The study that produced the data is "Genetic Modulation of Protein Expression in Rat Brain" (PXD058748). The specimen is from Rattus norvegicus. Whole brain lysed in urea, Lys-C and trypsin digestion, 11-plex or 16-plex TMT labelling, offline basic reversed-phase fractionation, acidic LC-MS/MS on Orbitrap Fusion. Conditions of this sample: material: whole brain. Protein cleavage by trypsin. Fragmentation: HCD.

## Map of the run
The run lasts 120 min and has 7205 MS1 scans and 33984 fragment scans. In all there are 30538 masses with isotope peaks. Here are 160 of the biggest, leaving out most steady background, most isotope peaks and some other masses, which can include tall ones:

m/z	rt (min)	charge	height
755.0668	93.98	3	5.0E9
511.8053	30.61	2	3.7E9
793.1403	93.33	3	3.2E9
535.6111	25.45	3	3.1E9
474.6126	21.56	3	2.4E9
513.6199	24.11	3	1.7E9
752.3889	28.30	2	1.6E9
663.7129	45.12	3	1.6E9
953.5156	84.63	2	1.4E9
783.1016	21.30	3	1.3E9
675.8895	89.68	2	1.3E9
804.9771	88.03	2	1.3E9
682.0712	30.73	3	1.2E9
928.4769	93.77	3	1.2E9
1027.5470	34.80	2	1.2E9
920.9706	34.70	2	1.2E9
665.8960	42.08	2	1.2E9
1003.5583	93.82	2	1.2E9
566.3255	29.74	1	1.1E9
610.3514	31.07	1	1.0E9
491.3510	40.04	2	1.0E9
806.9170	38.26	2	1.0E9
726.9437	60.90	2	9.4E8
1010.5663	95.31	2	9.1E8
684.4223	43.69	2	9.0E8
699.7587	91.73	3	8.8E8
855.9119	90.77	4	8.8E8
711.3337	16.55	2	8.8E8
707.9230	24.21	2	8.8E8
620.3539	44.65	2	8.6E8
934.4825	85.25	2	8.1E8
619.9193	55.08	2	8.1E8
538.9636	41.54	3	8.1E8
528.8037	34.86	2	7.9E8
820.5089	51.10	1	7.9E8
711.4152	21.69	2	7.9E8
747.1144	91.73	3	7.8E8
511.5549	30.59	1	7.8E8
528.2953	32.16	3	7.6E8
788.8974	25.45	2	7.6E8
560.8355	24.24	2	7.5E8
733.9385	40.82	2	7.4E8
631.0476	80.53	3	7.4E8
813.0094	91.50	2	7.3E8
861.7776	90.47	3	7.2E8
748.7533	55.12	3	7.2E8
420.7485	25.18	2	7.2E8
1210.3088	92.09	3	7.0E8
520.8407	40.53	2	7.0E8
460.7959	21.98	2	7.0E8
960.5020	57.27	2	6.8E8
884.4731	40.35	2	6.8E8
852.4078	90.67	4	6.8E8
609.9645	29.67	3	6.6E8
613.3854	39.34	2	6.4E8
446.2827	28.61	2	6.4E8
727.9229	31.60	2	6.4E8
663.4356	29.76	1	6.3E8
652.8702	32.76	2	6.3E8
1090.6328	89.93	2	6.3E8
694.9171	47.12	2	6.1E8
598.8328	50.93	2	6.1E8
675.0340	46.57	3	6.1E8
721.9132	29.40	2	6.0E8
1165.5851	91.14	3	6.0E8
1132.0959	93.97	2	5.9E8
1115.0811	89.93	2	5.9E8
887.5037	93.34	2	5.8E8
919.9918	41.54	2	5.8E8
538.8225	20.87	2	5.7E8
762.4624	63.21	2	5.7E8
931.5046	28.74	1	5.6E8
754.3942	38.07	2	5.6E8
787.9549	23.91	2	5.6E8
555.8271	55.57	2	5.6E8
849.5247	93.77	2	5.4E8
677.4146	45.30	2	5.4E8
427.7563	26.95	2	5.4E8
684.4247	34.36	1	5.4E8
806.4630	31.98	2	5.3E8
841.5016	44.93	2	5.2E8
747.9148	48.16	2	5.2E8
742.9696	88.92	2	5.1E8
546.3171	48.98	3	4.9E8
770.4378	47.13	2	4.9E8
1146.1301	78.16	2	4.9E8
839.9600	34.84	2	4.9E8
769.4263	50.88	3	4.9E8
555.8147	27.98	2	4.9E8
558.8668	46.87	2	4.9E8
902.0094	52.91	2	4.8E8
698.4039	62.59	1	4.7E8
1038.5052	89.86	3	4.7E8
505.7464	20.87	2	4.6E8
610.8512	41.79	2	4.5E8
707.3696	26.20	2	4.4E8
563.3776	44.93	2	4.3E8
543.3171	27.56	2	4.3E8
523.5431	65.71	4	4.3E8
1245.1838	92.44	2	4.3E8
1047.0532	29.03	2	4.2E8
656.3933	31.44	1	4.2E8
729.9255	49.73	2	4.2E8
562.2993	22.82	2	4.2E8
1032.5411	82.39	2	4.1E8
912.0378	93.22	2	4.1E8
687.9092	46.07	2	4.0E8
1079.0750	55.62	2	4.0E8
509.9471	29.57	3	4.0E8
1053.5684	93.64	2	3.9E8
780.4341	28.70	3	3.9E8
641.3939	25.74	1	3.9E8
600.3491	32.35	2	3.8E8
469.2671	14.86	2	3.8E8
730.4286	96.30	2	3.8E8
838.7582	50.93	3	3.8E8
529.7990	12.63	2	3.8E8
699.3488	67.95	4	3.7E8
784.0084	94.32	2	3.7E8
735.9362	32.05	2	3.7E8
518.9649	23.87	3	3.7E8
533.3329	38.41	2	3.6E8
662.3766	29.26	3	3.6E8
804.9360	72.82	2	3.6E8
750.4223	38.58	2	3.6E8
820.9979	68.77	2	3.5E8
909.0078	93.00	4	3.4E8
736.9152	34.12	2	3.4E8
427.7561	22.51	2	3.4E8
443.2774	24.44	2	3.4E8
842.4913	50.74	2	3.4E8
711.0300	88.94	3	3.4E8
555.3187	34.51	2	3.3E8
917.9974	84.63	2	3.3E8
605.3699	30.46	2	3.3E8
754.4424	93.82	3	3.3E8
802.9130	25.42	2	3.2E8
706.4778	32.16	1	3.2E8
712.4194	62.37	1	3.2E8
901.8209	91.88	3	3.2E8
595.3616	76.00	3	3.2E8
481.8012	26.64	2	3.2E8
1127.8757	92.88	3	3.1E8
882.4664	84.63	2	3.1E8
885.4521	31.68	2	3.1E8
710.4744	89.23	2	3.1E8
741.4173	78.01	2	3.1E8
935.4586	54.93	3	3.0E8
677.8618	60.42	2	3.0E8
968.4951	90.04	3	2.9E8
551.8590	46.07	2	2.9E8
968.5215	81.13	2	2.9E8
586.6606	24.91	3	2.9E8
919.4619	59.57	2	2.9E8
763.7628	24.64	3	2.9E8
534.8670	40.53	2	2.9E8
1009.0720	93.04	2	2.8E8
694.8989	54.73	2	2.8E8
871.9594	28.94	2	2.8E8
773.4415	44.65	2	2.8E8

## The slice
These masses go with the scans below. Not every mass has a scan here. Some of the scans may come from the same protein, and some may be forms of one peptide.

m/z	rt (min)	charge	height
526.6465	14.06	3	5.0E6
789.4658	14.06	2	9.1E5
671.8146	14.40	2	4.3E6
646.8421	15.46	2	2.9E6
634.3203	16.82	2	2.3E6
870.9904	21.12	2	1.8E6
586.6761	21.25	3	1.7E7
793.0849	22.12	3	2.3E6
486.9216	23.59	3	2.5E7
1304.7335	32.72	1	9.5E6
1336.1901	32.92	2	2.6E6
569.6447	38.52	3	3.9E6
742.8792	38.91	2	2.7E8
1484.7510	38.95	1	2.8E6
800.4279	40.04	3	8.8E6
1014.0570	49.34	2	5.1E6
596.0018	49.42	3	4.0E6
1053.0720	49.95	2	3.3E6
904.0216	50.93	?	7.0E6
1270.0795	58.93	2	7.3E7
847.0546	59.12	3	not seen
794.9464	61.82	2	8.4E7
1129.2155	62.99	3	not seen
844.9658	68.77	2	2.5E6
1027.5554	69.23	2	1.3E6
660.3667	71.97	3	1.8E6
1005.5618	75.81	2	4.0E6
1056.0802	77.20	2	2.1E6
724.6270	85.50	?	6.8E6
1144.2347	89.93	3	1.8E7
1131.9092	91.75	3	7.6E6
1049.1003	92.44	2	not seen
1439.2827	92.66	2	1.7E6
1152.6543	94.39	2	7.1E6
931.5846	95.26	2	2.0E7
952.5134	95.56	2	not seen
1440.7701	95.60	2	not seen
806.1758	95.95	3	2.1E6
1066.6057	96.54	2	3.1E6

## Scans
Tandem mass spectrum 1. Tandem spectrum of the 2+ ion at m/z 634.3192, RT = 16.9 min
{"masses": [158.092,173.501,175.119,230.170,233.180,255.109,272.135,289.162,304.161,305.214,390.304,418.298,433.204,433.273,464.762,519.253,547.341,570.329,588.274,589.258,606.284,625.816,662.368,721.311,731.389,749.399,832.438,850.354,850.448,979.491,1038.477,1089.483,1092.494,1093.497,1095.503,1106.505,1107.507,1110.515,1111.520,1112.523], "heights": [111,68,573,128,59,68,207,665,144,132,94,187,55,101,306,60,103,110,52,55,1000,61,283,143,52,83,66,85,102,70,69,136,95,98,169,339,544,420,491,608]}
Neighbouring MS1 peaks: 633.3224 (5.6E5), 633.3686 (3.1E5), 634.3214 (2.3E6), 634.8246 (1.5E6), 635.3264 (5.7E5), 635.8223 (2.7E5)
Peptide matches:
#1 [TMTpro]-QLC[Carbamidomethyl]EEER [0.90]
Assignments: y1 = 175.119, y2 = 304.161, y3 = 433.204, b1 = 433.273, y1-NH3 = 158.092, whole tag = 305.214

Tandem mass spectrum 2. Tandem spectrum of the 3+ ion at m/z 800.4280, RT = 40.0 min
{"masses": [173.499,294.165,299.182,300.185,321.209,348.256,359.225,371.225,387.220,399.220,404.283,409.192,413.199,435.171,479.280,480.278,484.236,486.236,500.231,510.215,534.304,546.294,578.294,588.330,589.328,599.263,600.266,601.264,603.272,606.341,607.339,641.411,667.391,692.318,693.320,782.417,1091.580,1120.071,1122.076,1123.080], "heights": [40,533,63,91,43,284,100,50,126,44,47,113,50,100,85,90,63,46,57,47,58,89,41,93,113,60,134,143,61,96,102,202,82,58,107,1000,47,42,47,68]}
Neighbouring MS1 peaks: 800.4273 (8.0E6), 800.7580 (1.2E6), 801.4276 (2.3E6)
Peptide matches:
#1 [TMTpro]-VSQSTSSLVDTSVSTTSRPR [0.60]
#2 anything else [0.40]
Assignments: y10 = 1091.580, y10++ = 546.294, b1 = 404.283

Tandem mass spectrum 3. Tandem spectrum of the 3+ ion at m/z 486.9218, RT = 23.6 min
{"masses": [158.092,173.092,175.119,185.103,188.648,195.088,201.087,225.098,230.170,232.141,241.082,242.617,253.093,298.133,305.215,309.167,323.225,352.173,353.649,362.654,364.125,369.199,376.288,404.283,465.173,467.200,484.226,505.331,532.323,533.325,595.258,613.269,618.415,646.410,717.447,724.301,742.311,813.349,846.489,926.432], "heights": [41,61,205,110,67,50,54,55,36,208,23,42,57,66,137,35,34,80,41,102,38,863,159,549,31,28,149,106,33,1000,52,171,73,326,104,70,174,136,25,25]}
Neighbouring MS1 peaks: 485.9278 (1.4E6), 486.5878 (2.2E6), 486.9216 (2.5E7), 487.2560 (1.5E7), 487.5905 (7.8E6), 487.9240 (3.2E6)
Peptide matches:
#1 [TMTpro]-VELAEEDHGR [0.99]
Assignments: y1 = 175.119, y2 = 232.141, y3 = 369.199, y3++ = 185.103, y4 = 484.226, y4++ = 242.617, y5 = 613.269, y6 = 742.311, y7 = 813.349, y8 = 926.432, b1 = 404.283, b2 = 533.325, b3 = 646.410, b4 = 717.447, b5 = 846.489, y1-NH3 = 158.092, y3-NH3 = 352.173, y4-NH3 = 467.200, y5-H2O = 595.258, y5-H2O++ = 298.133, y6-H2O = 724.301, y6-H2O++ = 362.654, a1 = 376.288, a2 = 505.331, a3 = 618.415, internal-AE-CO = 173.092, internal-HG = 195.088, internal-AE = 201.087, internal-DH-CO = 225.098, internal-DH = 253.093, whole tag = 305.215

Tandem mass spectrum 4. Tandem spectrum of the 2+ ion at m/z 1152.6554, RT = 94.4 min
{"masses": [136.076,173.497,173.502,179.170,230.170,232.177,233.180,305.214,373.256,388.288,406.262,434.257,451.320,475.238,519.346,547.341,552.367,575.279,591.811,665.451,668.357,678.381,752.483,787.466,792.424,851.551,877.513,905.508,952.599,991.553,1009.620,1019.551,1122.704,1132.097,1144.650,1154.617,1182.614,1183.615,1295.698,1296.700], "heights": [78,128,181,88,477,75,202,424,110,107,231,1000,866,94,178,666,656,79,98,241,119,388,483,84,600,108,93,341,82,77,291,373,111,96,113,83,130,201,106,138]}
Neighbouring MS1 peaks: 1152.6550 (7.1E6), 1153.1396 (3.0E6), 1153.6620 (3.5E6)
Peptide matches:
#1 [TMTpro]-ELMNLNYLGTVSLTK[TMTpro] [0.99]
Assignments: y1 = 451.320, y2 = 552.367, y3 = 665.451, y4 = 752.483, y5 = 851.551, y6 = 952.599, y7 = 1009.620, y8 = 1122.704, b1 = 434.257, b2 = 547.341, b3 = 678.381, b4 = 792.424, b5 = 905.508, b6 = 1019.551, b7 = 1182.614, b8 = 1295.698, a1 = 406.262, a2 = 519.346, a5 = 877.513, a6 = 991.553, a7 = 1154.617, imm. Y = 136.076, whole tag = 305.214, b8 M+1 = 1296.700

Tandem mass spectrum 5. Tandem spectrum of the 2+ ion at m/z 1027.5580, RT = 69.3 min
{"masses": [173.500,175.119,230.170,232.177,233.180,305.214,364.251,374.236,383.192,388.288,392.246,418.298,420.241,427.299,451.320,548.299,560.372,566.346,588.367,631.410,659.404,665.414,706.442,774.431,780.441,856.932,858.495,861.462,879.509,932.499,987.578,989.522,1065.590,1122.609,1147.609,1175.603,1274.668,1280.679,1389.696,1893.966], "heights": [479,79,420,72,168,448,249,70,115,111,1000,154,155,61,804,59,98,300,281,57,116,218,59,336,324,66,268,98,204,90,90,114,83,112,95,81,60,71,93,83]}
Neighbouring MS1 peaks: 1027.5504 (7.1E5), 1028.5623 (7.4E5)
Peptide matches:
#1 [TMTpro]-SPVADSAGWVDVDK[TMTpro] [0.99]
Assignments: y1 = 451.320, y2 = 566.346, y3 = 665.414, y4 = 780.441, y5 = 879.509, y6 = 1065.590, y7 = 1122.609, y9 = 1280.679, b1 = 392.246, b3 = 588.367, b4 = 659.404, b5 = 774.431, b6 = 861.462, b7 = 932.499, b8 = 989.522, b9 = 1175.603, b10 = 1274.668, b11 = 1389.696, a1 = 364.251, a3 = 560.372, a4 = 631.410, a9 = 1147.609, internal-PVAD = 383.192, whole tag = 305.214

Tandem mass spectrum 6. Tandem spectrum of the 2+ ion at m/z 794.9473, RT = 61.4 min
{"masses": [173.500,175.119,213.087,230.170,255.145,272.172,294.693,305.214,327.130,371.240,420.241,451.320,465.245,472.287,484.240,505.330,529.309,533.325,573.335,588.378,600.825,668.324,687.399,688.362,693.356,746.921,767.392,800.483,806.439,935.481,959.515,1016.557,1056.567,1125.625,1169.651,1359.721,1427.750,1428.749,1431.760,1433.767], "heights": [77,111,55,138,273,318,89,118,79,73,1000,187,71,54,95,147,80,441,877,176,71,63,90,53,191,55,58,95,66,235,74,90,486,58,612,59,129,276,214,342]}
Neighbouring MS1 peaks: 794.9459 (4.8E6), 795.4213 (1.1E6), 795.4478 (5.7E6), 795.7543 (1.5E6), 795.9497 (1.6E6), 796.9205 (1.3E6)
Peptide matches:
#1 [TMTpro]-DIPGLTDTTVPR [0.99]
Assignments: y1 = 175.119, y2 = 272.172, y3 = 371.240, y4 = 472.287, y5 = 573.335, y6 = 688.362, y9 = 959.515, y10 = 1056.567, y11 = 1169.651, b1 = 420.241, b2 = 533.325, b4 = 687.399, b5 = 800.483, b7 = 1016.557, y2-NH3 = 255.145, a2 = 505.330, internal-PGLTD = 484.240, whole tag = 305.214

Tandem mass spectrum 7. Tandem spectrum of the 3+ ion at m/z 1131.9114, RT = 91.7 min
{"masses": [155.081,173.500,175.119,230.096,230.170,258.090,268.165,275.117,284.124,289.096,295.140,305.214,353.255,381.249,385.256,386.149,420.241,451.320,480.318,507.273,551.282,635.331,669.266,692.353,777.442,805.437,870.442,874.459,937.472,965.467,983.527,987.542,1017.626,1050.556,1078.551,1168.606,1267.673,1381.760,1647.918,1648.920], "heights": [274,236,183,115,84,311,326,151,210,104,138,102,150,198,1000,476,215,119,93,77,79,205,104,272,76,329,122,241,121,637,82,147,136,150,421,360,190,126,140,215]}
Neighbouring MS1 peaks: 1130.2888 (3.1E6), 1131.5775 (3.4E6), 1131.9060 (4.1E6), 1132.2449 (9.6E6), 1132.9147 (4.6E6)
Peptide matches:
#1 [TMTpro]-DSQGLC[Carbamidomethyl]IPC[Carbamidomethyl]QPGEPGLLVGQINQQDPLR [0.99]
Assignments: y1 = 175.119, y3 = 385.256, y7 = 870.442, y8 = 983.527, y10 = 1168.606, y11 = 1267.673, y15 = 1647.918, b1 = 420.241, b2 = 507.273, b3 = 635.331, b4 = 692.353, b5 = 805.437, b6 = 965.467, b7 = 1078.551, a5 = 777.442, a6 = 937.472, a7 = 1050.556, internal-PG = 155.081, internal-PC[Carbamidomethyl]-CO = 230.096, internal-PC[Carbamidomethyl] = 258.090, internal-PGL = 268.165, internal-PGE = 284.124, internal-C[Carbamidomethyl]Q = 289.096, internal-PGLL = 381.249, internal-PC[Carbamidomethyl]Q = 386.149, internal-PGLLV = 480.318, internal-PGEPGL = 551.282, internal-PC[Carbamidomethyl]QPGE = 669.266, whole tag = 305.214, y15 M+1 = 1648.920

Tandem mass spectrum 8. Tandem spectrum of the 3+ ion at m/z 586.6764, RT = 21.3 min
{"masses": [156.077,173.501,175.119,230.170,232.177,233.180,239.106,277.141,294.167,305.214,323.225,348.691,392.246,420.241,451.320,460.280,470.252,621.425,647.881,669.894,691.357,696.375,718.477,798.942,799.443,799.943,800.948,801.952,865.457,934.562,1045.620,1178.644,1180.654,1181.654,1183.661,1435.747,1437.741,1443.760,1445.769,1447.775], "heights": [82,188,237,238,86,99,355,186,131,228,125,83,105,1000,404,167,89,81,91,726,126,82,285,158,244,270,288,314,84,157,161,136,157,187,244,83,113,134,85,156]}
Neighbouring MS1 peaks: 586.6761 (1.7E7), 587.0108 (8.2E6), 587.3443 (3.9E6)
Peptide matches:
#1 [TMTpro]-DHRPETPGIK[TMTpro] [0.99]
Assignments: y1 = 451.320, y3 = 621.425, y4 = 718.477, y7 = 1045.620, y9++ = 669.894, b1 = 420.241, b5++ = 470.252, b3-NH3 = 696.375, b3-NH3++ = 348.691, a1 = 392.246, whole tag = 305.214

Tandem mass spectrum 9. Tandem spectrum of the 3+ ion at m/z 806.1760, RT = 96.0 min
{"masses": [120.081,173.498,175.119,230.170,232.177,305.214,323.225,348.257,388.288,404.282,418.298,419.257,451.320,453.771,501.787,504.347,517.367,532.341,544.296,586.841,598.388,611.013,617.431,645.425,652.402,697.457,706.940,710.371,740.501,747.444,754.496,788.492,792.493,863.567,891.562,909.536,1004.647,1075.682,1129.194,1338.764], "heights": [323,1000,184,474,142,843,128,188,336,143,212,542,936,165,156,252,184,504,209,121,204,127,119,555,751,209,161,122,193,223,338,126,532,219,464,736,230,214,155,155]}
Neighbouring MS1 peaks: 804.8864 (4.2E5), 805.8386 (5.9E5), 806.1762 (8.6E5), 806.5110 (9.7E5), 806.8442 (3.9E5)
Peptide matches:
#1 [TMTpro]-NILFVIAK[TMTpro]PDVFK[TMTpro] [0.99]
Assignments: y1 = 451.320, y2 = 598.388, y3 = 697.457, y5 = 909.536, y7++ = 706.940, b1 = 419.257, b2 = 532.341, b3 = 645.425, b4 = 792.493, b5 = 891.562, b6 = 1004.647, b7 = 1075.682, b8++ = 754.496, a2 = 504.347, a3 = 617.431, a5 = 863.567, imm. F = 120.081, whole tag = 305.214

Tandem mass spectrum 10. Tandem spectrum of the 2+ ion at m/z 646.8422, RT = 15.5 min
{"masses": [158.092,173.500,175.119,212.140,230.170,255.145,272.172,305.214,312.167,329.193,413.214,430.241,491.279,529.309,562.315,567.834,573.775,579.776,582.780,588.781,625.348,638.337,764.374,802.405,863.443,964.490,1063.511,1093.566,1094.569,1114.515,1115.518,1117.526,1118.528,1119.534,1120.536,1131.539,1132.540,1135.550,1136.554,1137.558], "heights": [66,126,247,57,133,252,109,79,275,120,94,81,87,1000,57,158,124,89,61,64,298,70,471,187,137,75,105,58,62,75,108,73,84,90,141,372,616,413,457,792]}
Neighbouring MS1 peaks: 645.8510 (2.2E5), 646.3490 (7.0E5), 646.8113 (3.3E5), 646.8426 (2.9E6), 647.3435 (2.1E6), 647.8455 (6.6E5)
Peptide matches:
#1 [TMTpro]-GEASDVTGPR [0.99]
Assignments: y1 = 175.119, y2 = 272.172, y3 = 329.193, y4 = 430.241, y5 = 529.309, y8 = 802.405, b2 = 491.279, b3 = 562.315, b5 = 764.374, b6 = 863.443, b7 = 964.490, y1-NH3 = 158.092, y2-NH3 = 255.145, y3-NH3 = 312.167, y4-NH3 = 413.214, whole tag = 305.214

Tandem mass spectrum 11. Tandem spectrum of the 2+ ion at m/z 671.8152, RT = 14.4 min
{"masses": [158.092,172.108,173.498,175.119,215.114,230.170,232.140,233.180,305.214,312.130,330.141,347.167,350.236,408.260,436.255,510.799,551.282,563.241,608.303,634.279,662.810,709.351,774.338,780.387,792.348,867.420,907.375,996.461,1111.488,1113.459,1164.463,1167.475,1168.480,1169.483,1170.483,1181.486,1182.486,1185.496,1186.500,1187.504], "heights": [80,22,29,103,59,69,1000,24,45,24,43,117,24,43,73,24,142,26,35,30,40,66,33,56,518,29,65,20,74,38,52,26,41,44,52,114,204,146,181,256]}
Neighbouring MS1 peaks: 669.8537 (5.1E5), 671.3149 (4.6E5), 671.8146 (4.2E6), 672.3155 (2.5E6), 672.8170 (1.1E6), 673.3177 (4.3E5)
Peptide matches:
#1 [TMTpro]-MDGTASEDGR [0.99]
Assignments: y1 = 175.119, y2 = 232.140, y3 = 347.167, y5 = 563.241, y6 = 634.279, y8 = 792.348, y9 = 907.375, b1 = 436.255, b2 = 551.282, b3 = 608.303, b4 = 709.351, b5 = 780.387, b6 = 867.420, b7 = 996.461, b8 = 1111.488, y1-NH3 = 158.092, y2-NH3 = 215.114, y3-NH3 = 330.141, y8-H2O = 774.338, a1 = 408.260, prec-H2O++ = 662.810, whole tag = 305.214

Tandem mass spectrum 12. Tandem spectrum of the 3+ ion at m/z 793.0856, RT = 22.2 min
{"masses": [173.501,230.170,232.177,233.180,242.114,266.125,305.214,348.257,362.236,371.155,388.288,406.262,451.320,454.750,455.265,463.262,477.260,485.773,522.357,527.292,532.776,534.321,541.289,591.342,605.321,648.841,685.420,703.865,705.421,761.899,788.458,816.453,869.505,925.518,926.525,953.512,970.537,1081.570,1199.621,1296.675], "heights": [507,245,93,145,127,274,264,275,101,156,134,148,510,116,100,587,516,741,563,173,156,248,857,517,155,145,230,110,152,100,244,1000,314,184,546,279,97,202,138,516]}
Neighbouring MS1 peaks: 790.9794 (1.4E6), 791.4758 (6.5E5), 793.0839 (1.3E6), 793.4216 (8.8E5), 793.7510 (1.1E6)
Peptide matches:
#1 [TMTpro]-TQGPQHQPGSEGPSYAK[TMTpro] [0.99]
Assignments: y1 = 451.320, y2 = 522.357, y3 = 685.420, y5 = 869.505, y6 = 926.525, y9 = 1199.621, y10 = 1296.675, y10++ = 648.841, b1 = 406.262, b2 = 534.321, b3 = 591.342, b5 = 816.453, b6 = 953.512, b6++ = 477.260, b7 = 1081.570, b7++ = 541.289, y11-H2O++ = 703.865, b7-NH3++ = 532.776, a5 = 788.458, a6 = 925.518, internal-PGS = 242.114, internal-QH = 266.125, internal-PGSE = 371.155, whole tag = 305.214

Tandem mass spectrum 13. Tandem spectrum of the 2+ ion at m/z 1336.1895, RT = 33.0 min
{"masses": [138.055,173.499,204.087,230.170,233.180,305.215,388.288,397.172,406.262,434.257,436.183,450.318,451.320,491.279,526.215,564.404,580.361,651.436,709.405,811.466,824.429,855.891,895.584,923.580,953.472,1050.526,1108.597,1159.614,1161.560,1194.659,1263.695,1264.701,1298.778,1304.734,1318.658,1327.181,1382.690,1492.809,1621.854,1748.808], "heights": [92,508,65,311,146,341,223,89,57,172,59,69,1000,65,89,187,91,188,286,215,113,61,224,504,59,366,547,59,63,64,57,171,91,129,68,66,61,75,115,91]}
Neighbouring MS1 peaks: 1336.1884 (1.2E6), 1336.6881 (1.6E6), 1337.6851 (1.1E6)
Peptide matches:
#1 [TMTpro]-EGK[TMTpro]PEDEVEPEDEEK[TMTpro] [0.99]
Assignments: y1 = 451.320, y2 = 580.361, y3 = 709.405, y4 = 824.429, y5 = 953.472, y6 = 1050.526, y12 = 1748.808, b1 = 434.257, b2 = 491.279, b3 = 923.580, b6 = 1264.701, b8 = 1492.809, b9 = 1621.854, y7-H2O = 1161.560, a1 = 406.262, a3 = 895.584, prec-H2O++ = 1327.181, whole tag = 305.215

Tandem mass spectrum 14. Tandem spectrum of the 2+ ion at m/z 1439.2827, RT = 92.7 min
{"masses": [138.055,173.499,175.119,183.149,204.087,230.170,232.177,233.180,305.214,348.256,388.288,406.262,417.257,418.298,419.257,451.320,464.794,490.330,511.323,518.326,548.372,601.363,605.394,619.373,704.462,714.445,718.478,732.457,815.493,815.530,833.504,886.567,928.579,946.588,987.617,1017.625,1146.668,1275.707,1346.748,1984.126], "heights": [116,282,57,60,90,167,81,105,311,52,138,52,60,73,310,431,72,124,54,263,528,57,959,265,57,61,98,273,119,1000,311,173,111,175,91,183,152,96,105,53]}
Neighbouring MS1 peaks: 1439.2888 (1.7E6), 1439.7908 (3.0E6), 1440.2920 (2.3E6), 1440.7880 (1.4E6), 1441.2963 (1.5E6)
Peptide matches:
#1 [TMTpro]-NVTLTLAEEASQEAETAPLGPK[TMTpro] [0.99]
Assignments: y1 = 451.320, y2 = 548.372, y3 = 605.394, y4 = 718.478, y5 = 815.530, y6 = 886.567, y7 = 987.617, b1 = 419.257, b2 = 518.326, b3 = 619.373, b4 = 732.457, b5 = 833.504, b6 = 946.588, b7 = 1017.625, b8 = 1146.668, b9 = 1275.707, b10 = 1346.748, b3-H2O = 601.363, b4-H2O = 714.445, b5-H2O = 815.493, b6-H2O = 928.579, a2 = 490.330, a4 = 704.462, whole tag = 305.214

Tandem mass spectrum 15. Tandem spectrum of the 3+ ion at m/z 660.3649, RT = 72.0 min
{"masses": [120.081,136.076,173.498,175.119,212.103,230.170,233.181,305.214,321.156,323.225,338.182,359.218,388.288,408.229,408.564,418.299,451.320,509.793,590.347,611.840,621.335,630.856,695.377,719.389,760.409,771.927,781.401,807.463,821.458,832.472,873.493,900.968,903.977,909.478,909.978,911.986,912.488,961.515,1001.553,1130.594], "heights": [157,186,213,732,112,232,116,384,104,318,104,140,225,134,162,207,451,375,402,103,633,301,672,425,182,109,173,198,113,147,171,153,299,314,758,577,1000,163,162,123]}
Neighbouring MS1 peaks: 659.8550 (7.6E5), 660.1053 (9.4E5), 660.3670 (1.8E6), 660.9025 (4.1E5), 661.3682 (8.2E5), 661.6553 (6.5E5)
Peptide matches:
#1 [TMTpro]-LGDELEQIRPSVYR [0.99]
Assignments: y1 = 175.119, y2 = 338.182, y5 = 621.335, y8++ = 509.793, y10++ = 630.856, y11++ = 695.377, y13++ = 781.401, b1 = 418.299, b3 = 590.347, b4 = 719.389, b5 = 832.472, b6 = 961.515, b11++ = 771.927, b12++ = 821.458, y2-NH3 = 321.156, y6-NH3 = 760.409, y7-NH3 = 873.493, y8-NH3 = 1001.553, y9-NH3 = 1130.594, imm. Y = 136.076, whole tag = 305.214

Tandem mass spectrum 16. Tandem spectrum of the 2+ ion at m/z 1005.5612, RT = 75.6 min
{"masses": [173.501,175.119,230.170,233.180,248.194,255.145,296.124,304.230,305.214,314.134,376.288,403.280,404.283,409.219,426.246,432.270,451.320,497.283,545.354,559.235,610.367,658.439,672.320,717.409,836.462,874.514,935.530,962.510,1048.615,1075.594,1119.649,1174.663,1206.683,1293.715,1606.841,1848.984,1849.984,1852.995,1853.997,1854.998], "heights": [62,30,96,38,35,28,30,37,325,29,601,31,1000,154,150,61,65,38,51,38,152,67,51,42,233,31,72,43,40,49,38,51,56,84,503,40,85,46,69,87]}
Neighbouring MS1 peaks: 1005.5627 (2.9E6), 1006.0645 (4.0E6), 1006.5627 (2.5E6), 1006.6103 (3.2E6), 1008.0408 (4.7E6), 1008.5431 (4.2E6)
Peptide matches:
#1 [TMTpro]-VPSESSALVPELAPGPR [0.99]
Assignments: y1 = 175.119, y4 = 426.246, y5 = 497.283, y6 = 610.367, y8 = 836.462, y9 = 935.530, y10 = 1048.615, y11 = 1119.649, y12 = 1206.683, y13 = 1293.715, y16 = 1606.841, b1 = 404.283, b4 = 717.409, b7 = 962.510, b8 = 1075.594, b9 = 1174.663, y2-NH3 = 255.145, y4-NH3 = 409.219, a1 = 376.288, internal-PSE-H2O = 296.124, internal-PSE = 314.134, internal-PSESSA = 559.235, whole tag = 305.214

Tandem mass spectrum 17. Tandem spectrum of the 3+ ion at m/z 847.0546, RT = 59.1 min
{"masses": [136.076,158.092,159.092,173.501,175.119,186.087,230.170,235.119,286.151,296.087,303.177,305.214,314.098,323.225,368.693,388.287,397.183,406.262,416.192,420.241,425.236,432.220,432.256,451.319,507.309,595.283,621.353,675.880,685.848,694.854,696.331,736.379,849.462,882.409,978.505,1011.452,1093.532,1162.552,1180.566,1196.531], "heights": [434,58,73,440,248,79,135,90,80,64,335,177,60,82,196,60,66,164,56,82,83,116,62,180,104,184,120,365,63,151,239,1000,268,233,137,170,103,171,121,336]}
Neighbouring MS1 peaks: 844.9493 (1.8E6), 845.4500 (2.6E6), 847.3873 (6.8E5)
Peptide matches:
#1 [TMTpro]-TTNDLEDSYGQEWTYEQR [0.99]
Assignments: y1 = 175.119, y2 = 303.177, y3 = 432.220, y4 = 595.283, y5 = 696.331, y6 = 882.409, y7 = 1011.452, y9 = 1196.531, b1 = 406.262, b2 = 507.309, b3 = 621.353, b4 = 736.379, b5 = 849.462, b6 = 978.505, b7 = 1093.532, b8 = 1180.566, y1-NH3 = 158.092, y2-NH3 = 286.151, b8-H2O = 1162.552, internal-GQ = 186.087, imm. Y = 136.076, imm. W = 159.092, whole tag = 305.214

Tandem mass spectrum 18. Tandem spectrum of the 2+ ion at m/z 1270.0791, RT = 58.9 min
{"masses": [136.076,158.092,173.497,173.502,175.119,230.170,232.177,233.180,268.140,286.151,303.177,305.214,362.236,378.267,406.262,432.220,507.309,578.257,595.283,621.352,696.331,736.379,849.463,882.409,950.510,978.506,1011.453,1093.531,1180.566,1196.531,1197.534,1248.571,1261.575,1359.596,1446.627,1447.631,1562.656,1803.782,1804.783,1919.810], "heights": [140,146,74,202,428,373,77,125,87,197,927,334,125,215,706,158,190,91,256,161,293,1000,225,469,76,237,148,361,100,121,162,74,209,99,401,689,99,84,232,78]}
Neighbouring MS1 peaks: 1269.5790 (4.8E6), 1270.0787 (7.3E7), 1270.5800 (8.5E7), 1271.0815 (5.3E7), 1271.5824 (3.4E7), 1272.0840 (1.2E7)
Same neutral mass as scan 17, in a different charge state and at about the same time. The peaks in common include scan 17's y1, y2, y3, y4, y5, y6, y7 and y9.
Peptide matches:
#1 [TMTpro]-TTNDLEDSYGQEWTYEQR [0.99]
Assignments: y1 = 175.119, y2 = 303.177, y3 = 432.220, y4 = 595.283, y5 = 696.331, y6 = 882.409, y7 = 1011.453, y9 = 1196.531, y10 = 1359.596, y11 = 1446.627, y14 = 1803.782, b1 = 406.262, b2 = 507.309, b3 = 621.352, b4 = 736.379, b5 = 849.463, b6 = 978.506, b7 = 1093.531, b8 = 1180.566, y1-NH3 = 158.092, y2-NH3 = 286.151, y4-NH3 = 578.257, a1 = 378.267, a6 = 950.510, prec-NH3++ = 1261.575, imm. Y = 136.076, whole tag = 305.214, y9 M+1 = 1197.534, y11 M+1 = 1447.631

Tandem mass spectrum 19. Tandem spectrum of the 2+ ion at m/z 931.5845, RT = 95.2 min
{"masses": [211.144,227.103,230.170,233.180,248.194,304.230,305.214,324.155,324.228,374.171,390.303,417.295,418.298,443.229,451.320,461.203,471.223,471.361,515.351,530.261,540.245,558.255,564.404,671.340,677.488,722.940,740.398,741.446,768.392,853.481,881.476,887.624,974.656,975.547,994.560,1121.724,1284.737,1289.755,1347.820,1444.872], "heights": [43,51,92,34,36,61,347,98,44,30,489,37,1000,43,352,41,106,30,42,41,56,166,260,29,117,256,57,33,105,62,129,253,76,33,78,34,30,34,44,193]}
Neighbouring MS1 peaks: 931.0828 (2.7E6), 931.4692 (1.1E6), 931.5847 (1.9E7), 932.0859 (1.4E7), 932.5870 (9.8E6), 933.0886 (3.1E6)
Peptide matches:
#1 [TMTpro]-LPPEFSPLIIK[TMTpro] [0.99]
Assignments: y1 = 451.320, y2 = 564.404, y3 = 677.488, y5 = 887.624, y6 = 974.656, y7 = 1121.724, y9 = 1347.820, y10 = 1444.872, y10++ = 722.940, b1 = 418.298, b2 = 515.351, b4 = 741.446, b6 = 975.547, a1 = 390.303, internal-PL = 211.144, internal-PE = 227.103, internal-PPE = 324.155, internal-PLI = 324.228, internal-PEF = 374.171, internal-PEFS = 461.203, internal-PPEF = 471.223, internal-PPEFS = 558.255, internal-PEFSPL = 671.340, whole tag = 305.214

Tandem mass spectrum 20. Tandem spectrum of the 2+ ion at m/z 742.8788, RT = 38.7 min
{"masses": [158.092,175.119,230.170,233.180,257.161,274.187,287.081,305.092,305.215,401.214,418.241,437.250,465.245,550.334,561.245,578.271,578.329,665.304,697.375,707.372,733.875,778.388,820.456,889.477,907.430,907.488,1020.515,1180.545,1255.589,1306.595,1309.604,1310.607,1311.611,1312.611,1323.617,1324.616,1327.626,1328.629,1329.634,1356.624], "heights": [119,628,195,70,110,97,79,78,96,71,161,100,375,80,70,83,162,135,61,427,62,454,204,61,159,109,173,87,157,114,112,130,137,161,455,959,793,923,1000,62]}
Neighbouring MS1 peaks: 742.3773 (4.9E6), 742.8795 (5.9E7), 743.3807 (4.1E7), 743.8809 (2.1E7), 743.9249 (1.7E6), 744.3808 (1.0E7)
Peptide matches:
#1 [TMTpro]-C[Carbamidomethyl]IELSC[Carbamidomethyl]GSVR [0.99]
Assignments: y1 = 175.119, y2 = 274.187, y4 = 418.241, y5 = 578.271, y6 = 665.304, y7 = 778.388, y8 = 907.430, y9 = 1020.515, b1 = 465.245, b2 = 578.329, b3 = 707.372, b4 = 820.456, b5 = 907.488, y1-NH3 = 158.092, y2-NH3 = 257.161, y4-NH3 = 401.214, y5-NH3 = 561.245, b5-H2O = 889.477, a1 = 437.250, a2 = 550.334, prec-H2O++ = 733.875, internal-SC[Carbamidomethyl]G-H2O = 287.081, internal-SC[Carbamidomethyl]G = 305.092, whole tag = 305.215

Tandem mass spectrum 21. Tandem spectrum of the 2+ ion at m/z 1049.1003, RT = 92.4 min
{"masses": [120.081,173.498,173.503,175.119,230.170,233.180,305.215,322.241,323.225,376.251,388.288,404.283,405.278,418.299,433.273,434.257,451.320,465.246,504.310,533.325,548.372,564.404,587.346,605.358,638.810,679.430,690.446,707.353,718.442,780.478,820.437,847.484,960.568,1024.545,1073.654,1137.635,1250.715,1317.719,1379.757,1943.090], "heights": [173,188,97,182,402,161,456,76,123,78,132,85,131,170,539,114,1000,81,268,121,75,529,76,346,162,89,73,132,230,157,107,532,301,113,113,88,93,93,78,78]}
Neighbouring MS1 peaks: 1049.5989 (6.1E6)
Peptide matches:
#1 [TMTpro]-QATLELLEDTDLK[TMTpro] [0.99]
Assignments: y1 = 451.320, y2 = 564.404, y3 = 679.430, y4 = 780.478, y6 = 1024.545, y7 = 1137.635, y8 = 1250.715, y9 = 1379.757, b1 = 433.273, b2 = 504.310, b3 = 605.358, b4 = 718.442, b5 = 847.484, b6 = 960.568, b7 = 1073.654, b9 = 1317.719, b3-H2O = 587.346, a1 = 405.278, a4 = 690.446, whole tag = 305.215

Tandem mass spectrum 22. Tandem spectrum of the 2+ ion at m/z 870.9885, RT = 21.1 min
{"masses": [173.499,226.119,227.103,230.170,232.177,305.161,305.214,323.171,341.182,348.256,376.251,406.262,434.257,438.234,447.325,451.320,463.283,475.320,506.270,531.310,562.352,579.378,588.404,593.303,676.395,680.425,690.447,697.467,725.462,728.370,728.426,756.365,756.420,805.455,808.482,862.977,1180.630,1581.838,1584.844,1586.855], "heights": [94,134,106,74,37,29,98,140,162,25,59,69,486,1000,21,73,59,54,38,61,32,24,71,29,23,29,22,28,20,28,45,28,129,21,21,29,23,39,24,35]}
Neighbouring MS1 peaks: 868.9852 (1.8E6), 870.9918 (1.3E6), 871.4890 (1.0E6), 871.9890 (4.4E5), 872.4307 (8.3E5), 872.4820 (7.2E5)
Peptide matches:
#1 [TMTpro]-ASVNGAEQTQK[TMTpro] [0.90]
Assignments: y1 = 451.320, y2 = 579.378, y3 = 680.425, y4 = 808.482, b1 = 376.251, b2 = 463.283, b3 = 562.352, b4 = 676.395, a1 = 348.256, whole tag = 305.214

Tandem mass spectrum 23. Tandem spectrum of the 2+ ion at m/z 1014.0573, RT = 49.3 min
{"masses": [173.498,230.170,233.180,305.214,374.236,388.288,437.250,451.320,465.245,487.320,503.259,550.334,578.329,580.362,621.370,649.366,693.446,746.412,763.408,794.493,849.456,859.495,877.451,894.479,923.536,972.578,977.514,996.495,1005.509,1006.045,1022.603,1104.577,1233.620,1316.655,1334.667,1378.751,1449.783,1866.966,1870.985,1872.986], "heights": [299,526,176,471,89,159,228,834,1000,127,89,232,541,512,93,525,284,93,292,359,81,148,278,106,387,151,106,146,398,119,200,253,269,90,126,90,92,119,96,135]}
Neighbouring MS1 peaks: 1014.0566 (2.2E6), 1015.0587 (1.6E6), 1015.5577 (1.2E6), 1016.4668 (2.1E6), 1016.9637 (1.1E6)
Peptide matches:
#1 [TMTpro]-C[Carbamidomethyl]IANNQVETLEK[TMTpro] [0.99]
Assignments: y1 = 451.320, y2 = 580.362, y3 = 693.446, y4 = 794.493, y5 = 923.536, y6 = 1022.603, y9 = 1378.751, y10 = 1449.783, b1 = 465.245, b2 = 578.329, b3 = 649.366, b4 = 763.408, b5 = 877.451, b6 = 1005.509, b7 = 1104.577, b8 = 1233.620, b9 = 1334.667, b9-H2O = 1316.655, a1 = 437.250, a2 = 550.334, a3 = 621.370, a5 = 849.456, a6 = 977.514, whole tag = 305.214

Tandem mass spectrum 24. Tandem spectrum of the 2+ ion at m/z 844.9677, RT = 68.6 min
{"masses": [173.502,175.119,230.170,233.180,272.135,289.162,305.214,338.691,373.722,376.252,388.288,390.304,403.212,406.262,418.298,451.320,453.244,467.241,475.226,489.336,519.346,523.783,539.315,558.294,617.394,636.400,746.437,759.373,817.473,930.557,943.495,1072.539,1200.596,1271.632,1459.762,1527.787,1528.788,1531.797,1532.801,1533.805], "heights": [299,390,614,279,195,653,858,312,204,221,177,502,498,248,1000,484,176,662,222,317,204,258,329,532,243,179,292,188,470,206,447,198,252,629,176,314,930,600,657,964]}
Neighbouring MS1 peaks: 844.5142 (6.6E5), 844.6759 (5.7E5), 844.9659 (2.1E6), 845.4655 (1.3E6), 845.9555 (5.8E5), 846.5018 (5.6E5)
Peptide matches:
#1 [TMTpro]-LAQEAINAVGEGGR [0.99]
Assignments: y1 = 175.119, y3 = 289.162, y5 = 475.226, y8 = 759.373, y10 = 943.495, y11 = 1072.539, y12 = 1200.596, y13 = 1271.632, b1 = 418.298, b2 = 489.336, b3 = 617.394, b4 = 746.437, b5 = 817.473, b6 = 930.557, y3-NH3 = 272.135, a1 = 390.304, whole tag = 305.214

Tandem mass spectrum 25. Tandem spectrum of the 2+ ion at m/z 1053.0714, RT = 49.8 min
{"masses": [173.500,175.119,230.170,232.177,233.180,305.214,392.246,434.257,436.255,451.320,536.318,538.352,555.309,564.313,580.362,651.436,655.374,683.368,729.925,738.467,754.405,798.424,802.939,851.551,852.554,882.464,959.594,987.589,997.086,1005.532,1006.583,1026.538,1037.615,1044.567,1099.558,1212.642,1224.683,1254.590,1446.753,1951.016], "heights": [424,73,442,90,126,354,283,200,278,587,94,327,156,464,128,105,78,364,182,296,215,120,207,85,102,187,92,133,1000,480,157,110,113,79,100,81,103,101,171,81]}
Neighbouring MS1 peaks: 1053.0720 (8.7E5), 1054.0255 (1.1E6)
Peptide matches:
#1 [TMTpro]-SYQAQGEGEISLSK[TMTpro] [0.99]
Assignments: y1 = 451.320, y2 = 538.352, y3 = 651.436, y4 = 738.467, y5 = 851.551, y7 = 1037.615, b1 = 392.246, b2 = 555.309, b3 = 683.368, b4 = 754.405, b5 = 882.464, b9 = 1254.590, a3 = 655.374, prec-NH3++ = 1044.567, whole tag = 305.214

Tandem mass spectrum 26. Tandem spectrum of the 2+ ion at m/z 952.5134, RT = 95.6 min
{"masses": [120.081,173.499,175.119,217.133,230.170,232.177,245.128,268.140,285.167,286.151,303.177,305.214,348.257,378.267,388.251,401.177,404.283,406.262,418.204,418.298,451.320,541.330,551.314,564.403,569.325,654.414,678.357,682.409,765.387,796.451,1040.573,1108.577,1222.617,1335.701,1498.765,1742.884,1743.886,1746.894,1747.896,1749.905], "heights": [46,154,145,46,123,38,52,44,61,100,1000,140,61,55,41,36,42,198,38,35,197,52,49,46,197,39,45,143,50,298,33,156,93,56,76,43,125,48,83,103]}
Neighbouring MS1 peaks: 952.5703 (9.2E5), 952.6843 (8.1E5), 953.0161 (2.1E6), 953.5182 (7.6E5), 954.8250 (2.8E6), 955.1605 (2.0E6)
Peptide matches:
#1 [TMTpro]-TYINPFVSFIDQR [0.99]
Assignments: y1 = 175.119, y2 = 303.177, y3 = 418.204, y5 = 678.357, y6 = 765.387, y9 = 1108.577, y10 = 1222.617, y11 = 1335.701, y12 = 1498.765, b1 = 406.262, b2 = 569.325, b3 = 682.409, b4 = 796.451, b6 = 1040.573, y2-H2O = 285.167, y2-NH3 = 286.151, y3-NH3 = 401.177, b2-H2O = 551.314, a1 = 378.267, a2 = 541.330, a3 = 654.414, internal-PF-CO = 217.133, internal-PF = 245.128, imm. F = 120.081, whole tag = 305.214

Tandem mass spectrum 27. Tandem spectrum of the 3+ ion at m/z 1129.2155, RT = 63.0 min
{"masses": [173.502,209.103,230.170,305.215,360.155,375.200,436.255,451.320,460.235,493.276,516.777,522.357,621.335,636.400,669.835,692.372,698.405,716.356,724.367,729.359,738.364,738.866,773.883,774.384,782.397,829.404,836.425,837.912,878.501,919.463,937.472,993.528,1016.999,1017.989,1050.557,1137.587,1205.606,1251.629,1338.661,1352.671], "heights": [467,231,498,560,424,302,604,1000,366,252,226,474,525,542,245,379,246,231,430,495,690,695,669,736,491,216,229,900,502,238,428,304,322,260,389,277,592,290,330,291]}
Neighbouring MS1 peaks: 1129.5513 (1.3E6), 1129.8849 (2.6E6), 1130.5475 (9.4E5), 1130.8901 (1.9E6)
Peptide matches:
#1 [TMTpro]-MGQAGSTISNSHAQPFDFPDDNQNAK[TMTpro] [0.99]
Assignments: y1 = 451.320, y2 = 522.357, y3 = 636.400, y5 = 878.501, y6 = 993.528, y8 = 1205.606, y9 = 1352.671, b1 = 436.255, b2 = 493.276, b3 = 621.335, b4 = 692.372, b6 = 836.425, b7 = 937.472, b8 = 1050.557, b9 = 1137.587, b10 = 1251.629, b11 = 1338.661, b12++ = 738.364, b13++ = 773.883, b14++ = 837.912, b7-H2O = 919.463, b12-H2O++ = 729.359, b14-NH3++ = 829.404, internal-HA = 209.103, internal-PFD = 360.155, whole tag = 305.215, b12++ M+1 = 738.866, b13++ M+1 = 774.384

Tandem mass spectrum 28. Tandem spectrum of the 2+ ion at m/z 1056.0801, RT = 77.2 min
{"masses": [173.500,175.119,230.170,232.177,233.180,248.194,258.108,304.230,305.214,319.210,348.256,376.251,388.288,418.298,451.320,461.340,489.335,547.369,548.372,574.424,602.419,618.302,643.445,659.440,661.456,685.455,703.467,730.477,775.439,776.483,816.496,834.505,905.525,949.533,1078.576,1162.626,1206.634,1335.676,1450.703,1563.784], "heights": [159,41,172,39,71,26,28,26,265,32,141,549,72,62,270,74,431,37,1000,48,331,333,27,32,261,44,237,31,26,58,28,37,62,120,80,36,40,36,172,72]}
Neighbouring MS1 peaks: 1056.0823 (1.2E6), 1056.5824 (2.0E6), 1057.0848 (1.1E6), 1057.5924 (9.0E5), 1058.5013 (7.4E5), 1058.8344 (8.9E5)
Peptide matches:
#1 [TMTpro]-AILTMDEQEDLPK[TMTpro] [0.99]
Assignments: y1 = 451.320, y2 = 548.372, y3 = 661.456, y4 = 776.483, y5 = 905.525, y7 = 1162.626, b1 = 376.251, b2 = 489.335, b3 = 602.419, b4 = 703.467, b5 = 834.505, b6 = 949.533, b7 = 1078.576, b8 = 1206.634, b9 = 1335.676, b10 = 1450.703, b11 = 1563.784, y3-H2O = 643.445, b4-H2O = 685.455, b5-H2O = 816.496, a1 = 348.256, a2 = 461.340, a3 = 574.424, internal-EQ = 258.108, whole tag = 305.214

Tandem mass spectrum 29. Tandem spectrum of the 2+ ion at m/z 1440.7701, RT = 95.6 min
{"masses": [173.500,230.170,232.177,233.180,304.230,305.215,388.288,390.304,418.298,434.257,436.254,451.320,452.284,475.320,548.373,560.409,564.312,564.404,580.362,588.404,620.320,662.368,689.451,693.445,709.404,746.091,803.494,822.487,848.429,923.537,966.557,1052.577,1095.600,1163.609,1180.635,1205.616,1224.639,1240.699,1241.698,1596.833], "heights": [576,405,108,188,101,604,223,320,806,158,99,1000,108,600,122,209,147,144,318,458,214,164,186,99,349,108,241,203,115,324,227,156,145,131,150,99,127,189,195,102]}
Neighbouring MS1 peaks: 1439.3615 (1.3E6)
Peptide matches:
#1 [TMTpro]-IGITNYEEYSLIQETIEEK[TMTpro] [0.99]
Assignments: y1 = 451.320, y2 = 580.362, y3 = 709.404, y4 = 822.487, y5 = 923.537, y6 = 1052.577, y7 = 1180.635, b1 = 418.298, b2 = 475.320, b3 = 588.404, b4 = 689.451, b5 = 803.494, b6 = 966.557, b7 = 1095.600, b8 = 1224.639, y7-NH3 = 1163.609, a1 = 390.304, a3 = 560.409, whole tag = 305.215

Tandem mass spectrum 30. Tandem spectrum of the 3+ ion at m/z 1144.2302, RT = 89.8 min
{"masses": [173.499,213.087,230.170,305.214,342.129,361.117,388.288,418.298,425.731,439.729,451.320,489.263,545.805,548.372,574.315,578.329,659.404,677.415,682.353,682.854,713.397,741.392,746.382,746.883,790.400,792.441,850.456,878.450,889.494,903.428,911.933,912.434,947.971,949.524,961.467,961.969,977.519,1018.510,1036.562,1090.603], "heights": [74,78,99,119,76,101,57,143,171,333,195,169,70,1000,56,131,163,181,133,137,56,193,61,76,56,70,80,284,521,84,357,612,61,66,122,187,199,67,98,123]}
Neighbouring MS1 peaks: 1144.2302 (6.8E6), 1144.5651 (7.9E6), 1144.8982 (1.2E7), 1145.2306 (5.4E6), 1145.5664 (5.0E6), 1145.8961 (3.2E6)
Peptide matches:
#1 [TMTpro]-LC[Carbamidomethyl]YHVLGTDQSEDVLC[Carbamidomethyl]AEFPDEPK[TMTpro] [0.99]
Assignments: y1 = 451.320, y2 = 548.372, y3 = 677.415, y4 = 792.441, y5 = 889.494, y6 = 1036.562, b1 = 418.298, b2 = 578.329, b3 = 741.392, b4 = 878.450, b4++ = 439.729, b5 = 977.519, b5++ = 489.263, b6 = 1090.603, b6++ = 545.805, b7++ = 574.315, b9++ = 682.353, b10++ = 746.382, b13++ = 911.933, b14++ = 961.467, y3-H2O = 659.404, b13-NH3++ = 903.428, a3 = 713.397, a4 = 850.456, a5 = 949.524, internal-PD = 213.087, internal-PDE = 342.129, internal-C[Carbamidomethyl]AE = 361.117, whole tag = 305.214, b9++ M+1 = 682.854, b10++ M+1 = 746.883, b13++ M+1 = 912.434, b14++ M+1 = 961.969

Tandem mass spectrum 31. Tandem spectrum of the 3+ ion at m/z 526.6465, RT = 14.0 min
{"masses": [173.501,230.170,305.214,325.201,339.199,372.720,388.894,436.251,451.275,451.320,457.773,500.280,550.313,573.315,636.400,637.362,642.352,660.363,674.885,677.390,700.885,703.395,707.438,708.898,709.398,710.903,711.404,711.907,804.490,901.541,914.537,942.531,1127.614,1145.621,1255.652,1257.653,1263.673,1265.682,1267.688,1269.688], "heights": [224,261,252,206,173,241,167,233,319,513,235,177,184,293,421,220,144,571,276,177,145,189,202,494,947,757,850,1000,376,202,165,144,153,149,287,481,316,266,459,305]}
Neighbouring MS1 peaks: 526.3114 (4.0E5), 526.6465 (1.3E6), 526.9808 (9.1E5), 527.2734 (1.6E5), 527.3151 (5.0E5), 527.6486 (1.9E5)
Peptide matches:
#1 [TMTpro]-RESPPAGQK[TMTpro] [0.99]
Assignments: y1 = 451.320, y3 = 636.400, y4 = 707.438, y5 = 804.490, y6 = 901.541, y6++ = 451.275, b3 = 677.390, b3++ = 339.199, b5++ = 436.251, b6 = 942.531, b7++ = 500.280, b8 = 1127.614, y8-H2O++ = 550.313, b3-NH3 = 660.363, a6 = 914.537, whole tag = 305.214

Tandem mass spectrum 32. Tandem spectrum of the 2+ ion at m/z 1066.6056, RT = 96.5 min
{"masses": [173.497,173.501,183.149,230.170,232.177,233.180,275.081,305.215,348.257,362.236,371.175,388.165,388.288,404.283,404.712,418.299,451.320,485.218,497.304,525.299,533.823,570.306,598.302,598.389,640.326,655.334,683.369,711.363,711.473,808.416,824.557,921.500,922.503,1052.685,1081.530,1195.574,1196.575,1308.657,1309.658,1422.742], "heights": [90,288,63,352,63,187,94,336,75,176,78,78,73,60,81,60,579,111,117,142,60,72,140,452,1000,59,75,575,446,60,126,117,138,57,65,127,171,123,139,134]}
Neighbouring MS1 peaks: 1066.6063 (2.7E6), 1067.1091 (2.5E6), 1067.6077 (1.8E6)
Peptide matches:
#1 [TMTpro]-GYDAPLC[Carbamidomethyl]NLILFK[TMTpro] [0.99]
Assignments: y1 = 451.320, y2 = 598.389, y3 = 711.473, y4 = 824.557, b1 = 362.236, b2 = 525.299, b3 = 640.326, b4 = 711.363, b5 = 808.416, b6 = 921.500, b7 = 1081.530, b8 = 1195.574, b9 = 1308.657, a2 = 497.304, a4 = 683.369, internal-C[Carbamidomethyl]N = 275.081, internal-PLC[Carbamidomethyl] = 371.175, internal-LC[Carbamidomethyl]N = 388.165, internal-PLC[Carbamidomethyl]N = 485.218, internal-PLC[Carbamidomethyl]NL = 598.302, whole tag = 305.215, b8 M+1 = 1196.575, b9 M+1 = 1309.658

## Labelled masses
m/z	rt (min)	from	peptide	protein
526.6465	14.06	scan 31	[TMTpro]-RESPPAGQK[TMTpro]	Rap1gap
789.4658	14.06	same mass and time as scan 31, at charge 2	[TMTpro]-RESPPAGQK[TMTpro]	Rap1gap
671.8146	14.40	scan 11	[TMTpro]-MDGTASEDGR	Clasp2
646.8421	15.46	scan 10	[TMTpro]-GEASDVTGPR	Slc24a2
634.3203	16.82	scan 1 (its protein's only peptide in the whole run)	[TMTpro]-QLC[Carbamidomethyl]EEER	Trappc14 (rests on one peptide)
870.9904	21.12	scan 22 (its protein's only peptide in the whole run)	[TMTpro]-ASVNGAEQTQK[TMTpro]	Tjp1 (rests on one peptide)
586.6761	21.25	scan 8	[TMTpro]-DHRPETPGIK[TMTpro]	Psd3
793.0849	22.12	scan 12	[TMTpro]-TQGPQHQPGSEGPSYAK[TMTpro]	Timm50
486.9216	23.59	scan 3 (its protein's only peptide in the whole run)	[TMTpro]-VELAEEDHGR	Wnk2 (rests on one peptide)
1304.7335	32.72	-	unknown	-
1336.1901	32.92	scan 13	[TMTpro]-EGK[TMTpro]PEDEVEPEDEEK[TMTpro]	Tceal6
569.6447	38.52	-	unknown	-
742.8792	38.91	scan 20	[TMTpro]-C[Carbamidomethyl]IELSC[Carbamidomethyl]GSVR	Atp1a2
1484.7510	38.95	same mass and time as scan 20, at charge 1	[TMTpro]-C[Carbamidomethyl]IELSC[Carbamidomethyl]GSVR	Atp1a2
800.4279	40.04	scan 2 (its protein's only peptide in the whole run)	[TMTpro]-VSQSTSSLVDTSVSTTSRPR (uncertain)	Pnpla6, if the peptide is right (rests on one peptide)
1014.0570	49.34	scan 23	[TMTpro]-C[Carbamidomethyl]IANNQVETLEK[TMTpro]	Lrpprc
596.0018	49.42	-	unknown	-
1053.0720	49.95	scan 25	[TMTpro]-SYQAQGEGEISLSK[TMTpro]	Shank1
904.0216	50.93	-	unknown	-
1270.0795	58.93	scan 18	[TMTpro]-TTNDLEDSYGQEWTYEQR	Atp1a2
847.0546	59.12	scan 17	[TMTpro]-TTNDLEDSYGQEWTYEQR	Atp1a2
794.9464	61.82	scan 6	[TMTpro]-DIPGLTDTTVPR	Rps6
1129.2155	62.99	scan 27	[TMTpro]-MGQAGSTISNSHAQPFDFPDDNQNAK[TMTpro]	Gja1
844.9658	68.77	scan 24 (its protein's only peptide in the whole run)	[TMTpro]-LAQEAINAVGEGGR	EEF1A lysine methyltransferase 1 (A6KHC3) (rests on one peptide)
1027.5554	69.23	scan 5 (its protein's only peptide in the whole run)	[TMTpro]-SPVADSAGWVDVDK[TMTpro]	Sqor (rests on one peptide)
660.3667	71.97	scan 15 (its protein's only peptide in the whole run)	[TMTpro]-LGDELEQIRPSVYR	Bok (rests on one peptide)
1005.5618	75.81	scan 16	[TMTpro]-VPSESSALVPELAPGPR	Nacad
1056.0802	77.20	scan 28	[TMTpro]-AILTMDEQEDLPK[TMTpro]	Daam1
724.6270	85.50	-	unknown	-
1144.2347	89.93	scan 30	[TMTpro]-LC[Carbamidomethyl]YHVLGTDQSEDVLC[Carbamidomethyl]AEFPDEPK[TMTpro]	Prep
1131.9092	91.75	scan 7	[TMTpro]-DSQGLC[Carbamidomethyl]IPC[Carbamidomethyl]QPGEPGLLVGQINQQDPLR	Slc27a1
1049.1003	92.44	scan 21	[TMTpro]-QATLELLEDTDLK[TMTpro]	Kndc1
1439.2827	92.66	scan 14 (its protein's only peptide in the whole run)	[TMTpro]-NVTLTLAEEASQEAETAPLGPK[TMTpro]	Apbb1 (rests on one peptide)
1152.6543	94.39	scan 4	[TMTpro]-ELMNLNYLGTVSLTK[TMTpro]	Dhrs7
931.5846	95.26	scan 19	[TMTpro]-LPPEFSPLIIK[TMTpro]	Fam120a
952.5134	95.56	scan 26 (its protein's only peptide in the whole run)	[TMTpro]-TYINPFVSFIDQR	Sec24b (rests on one peptide)
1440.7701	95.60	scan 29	[TMTpro]-IGITNYEEYSLIQETIEEK[TMTpro]	Tln2
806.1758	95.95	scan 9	[TMTpro]-NILFVIAK[TMTpro]PDVFK[TMTpro]	Nacad
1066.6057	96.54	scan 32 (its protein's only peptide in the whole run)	[TMTpro]-GYDAPLC[Carbamidomethyl]NLILFK[TMTpro]	Acsl4 (rests on one peptide)

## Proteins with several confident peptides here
- Scans 9 and 16: 2 peptides of NAC alpha domain containing (Nacad, A0ABK0L8A8). These scans cover residues 1551-1563 and 1595-1611 of its 1670 residues.
- Scans 17, 18 and 20: 2 peptides of Sodium/potassium-transporting ATPase subunit alpha-2 (Atp1a2, P06686). These scans cover residues 457-466 and 891-908 of its 1020 residues.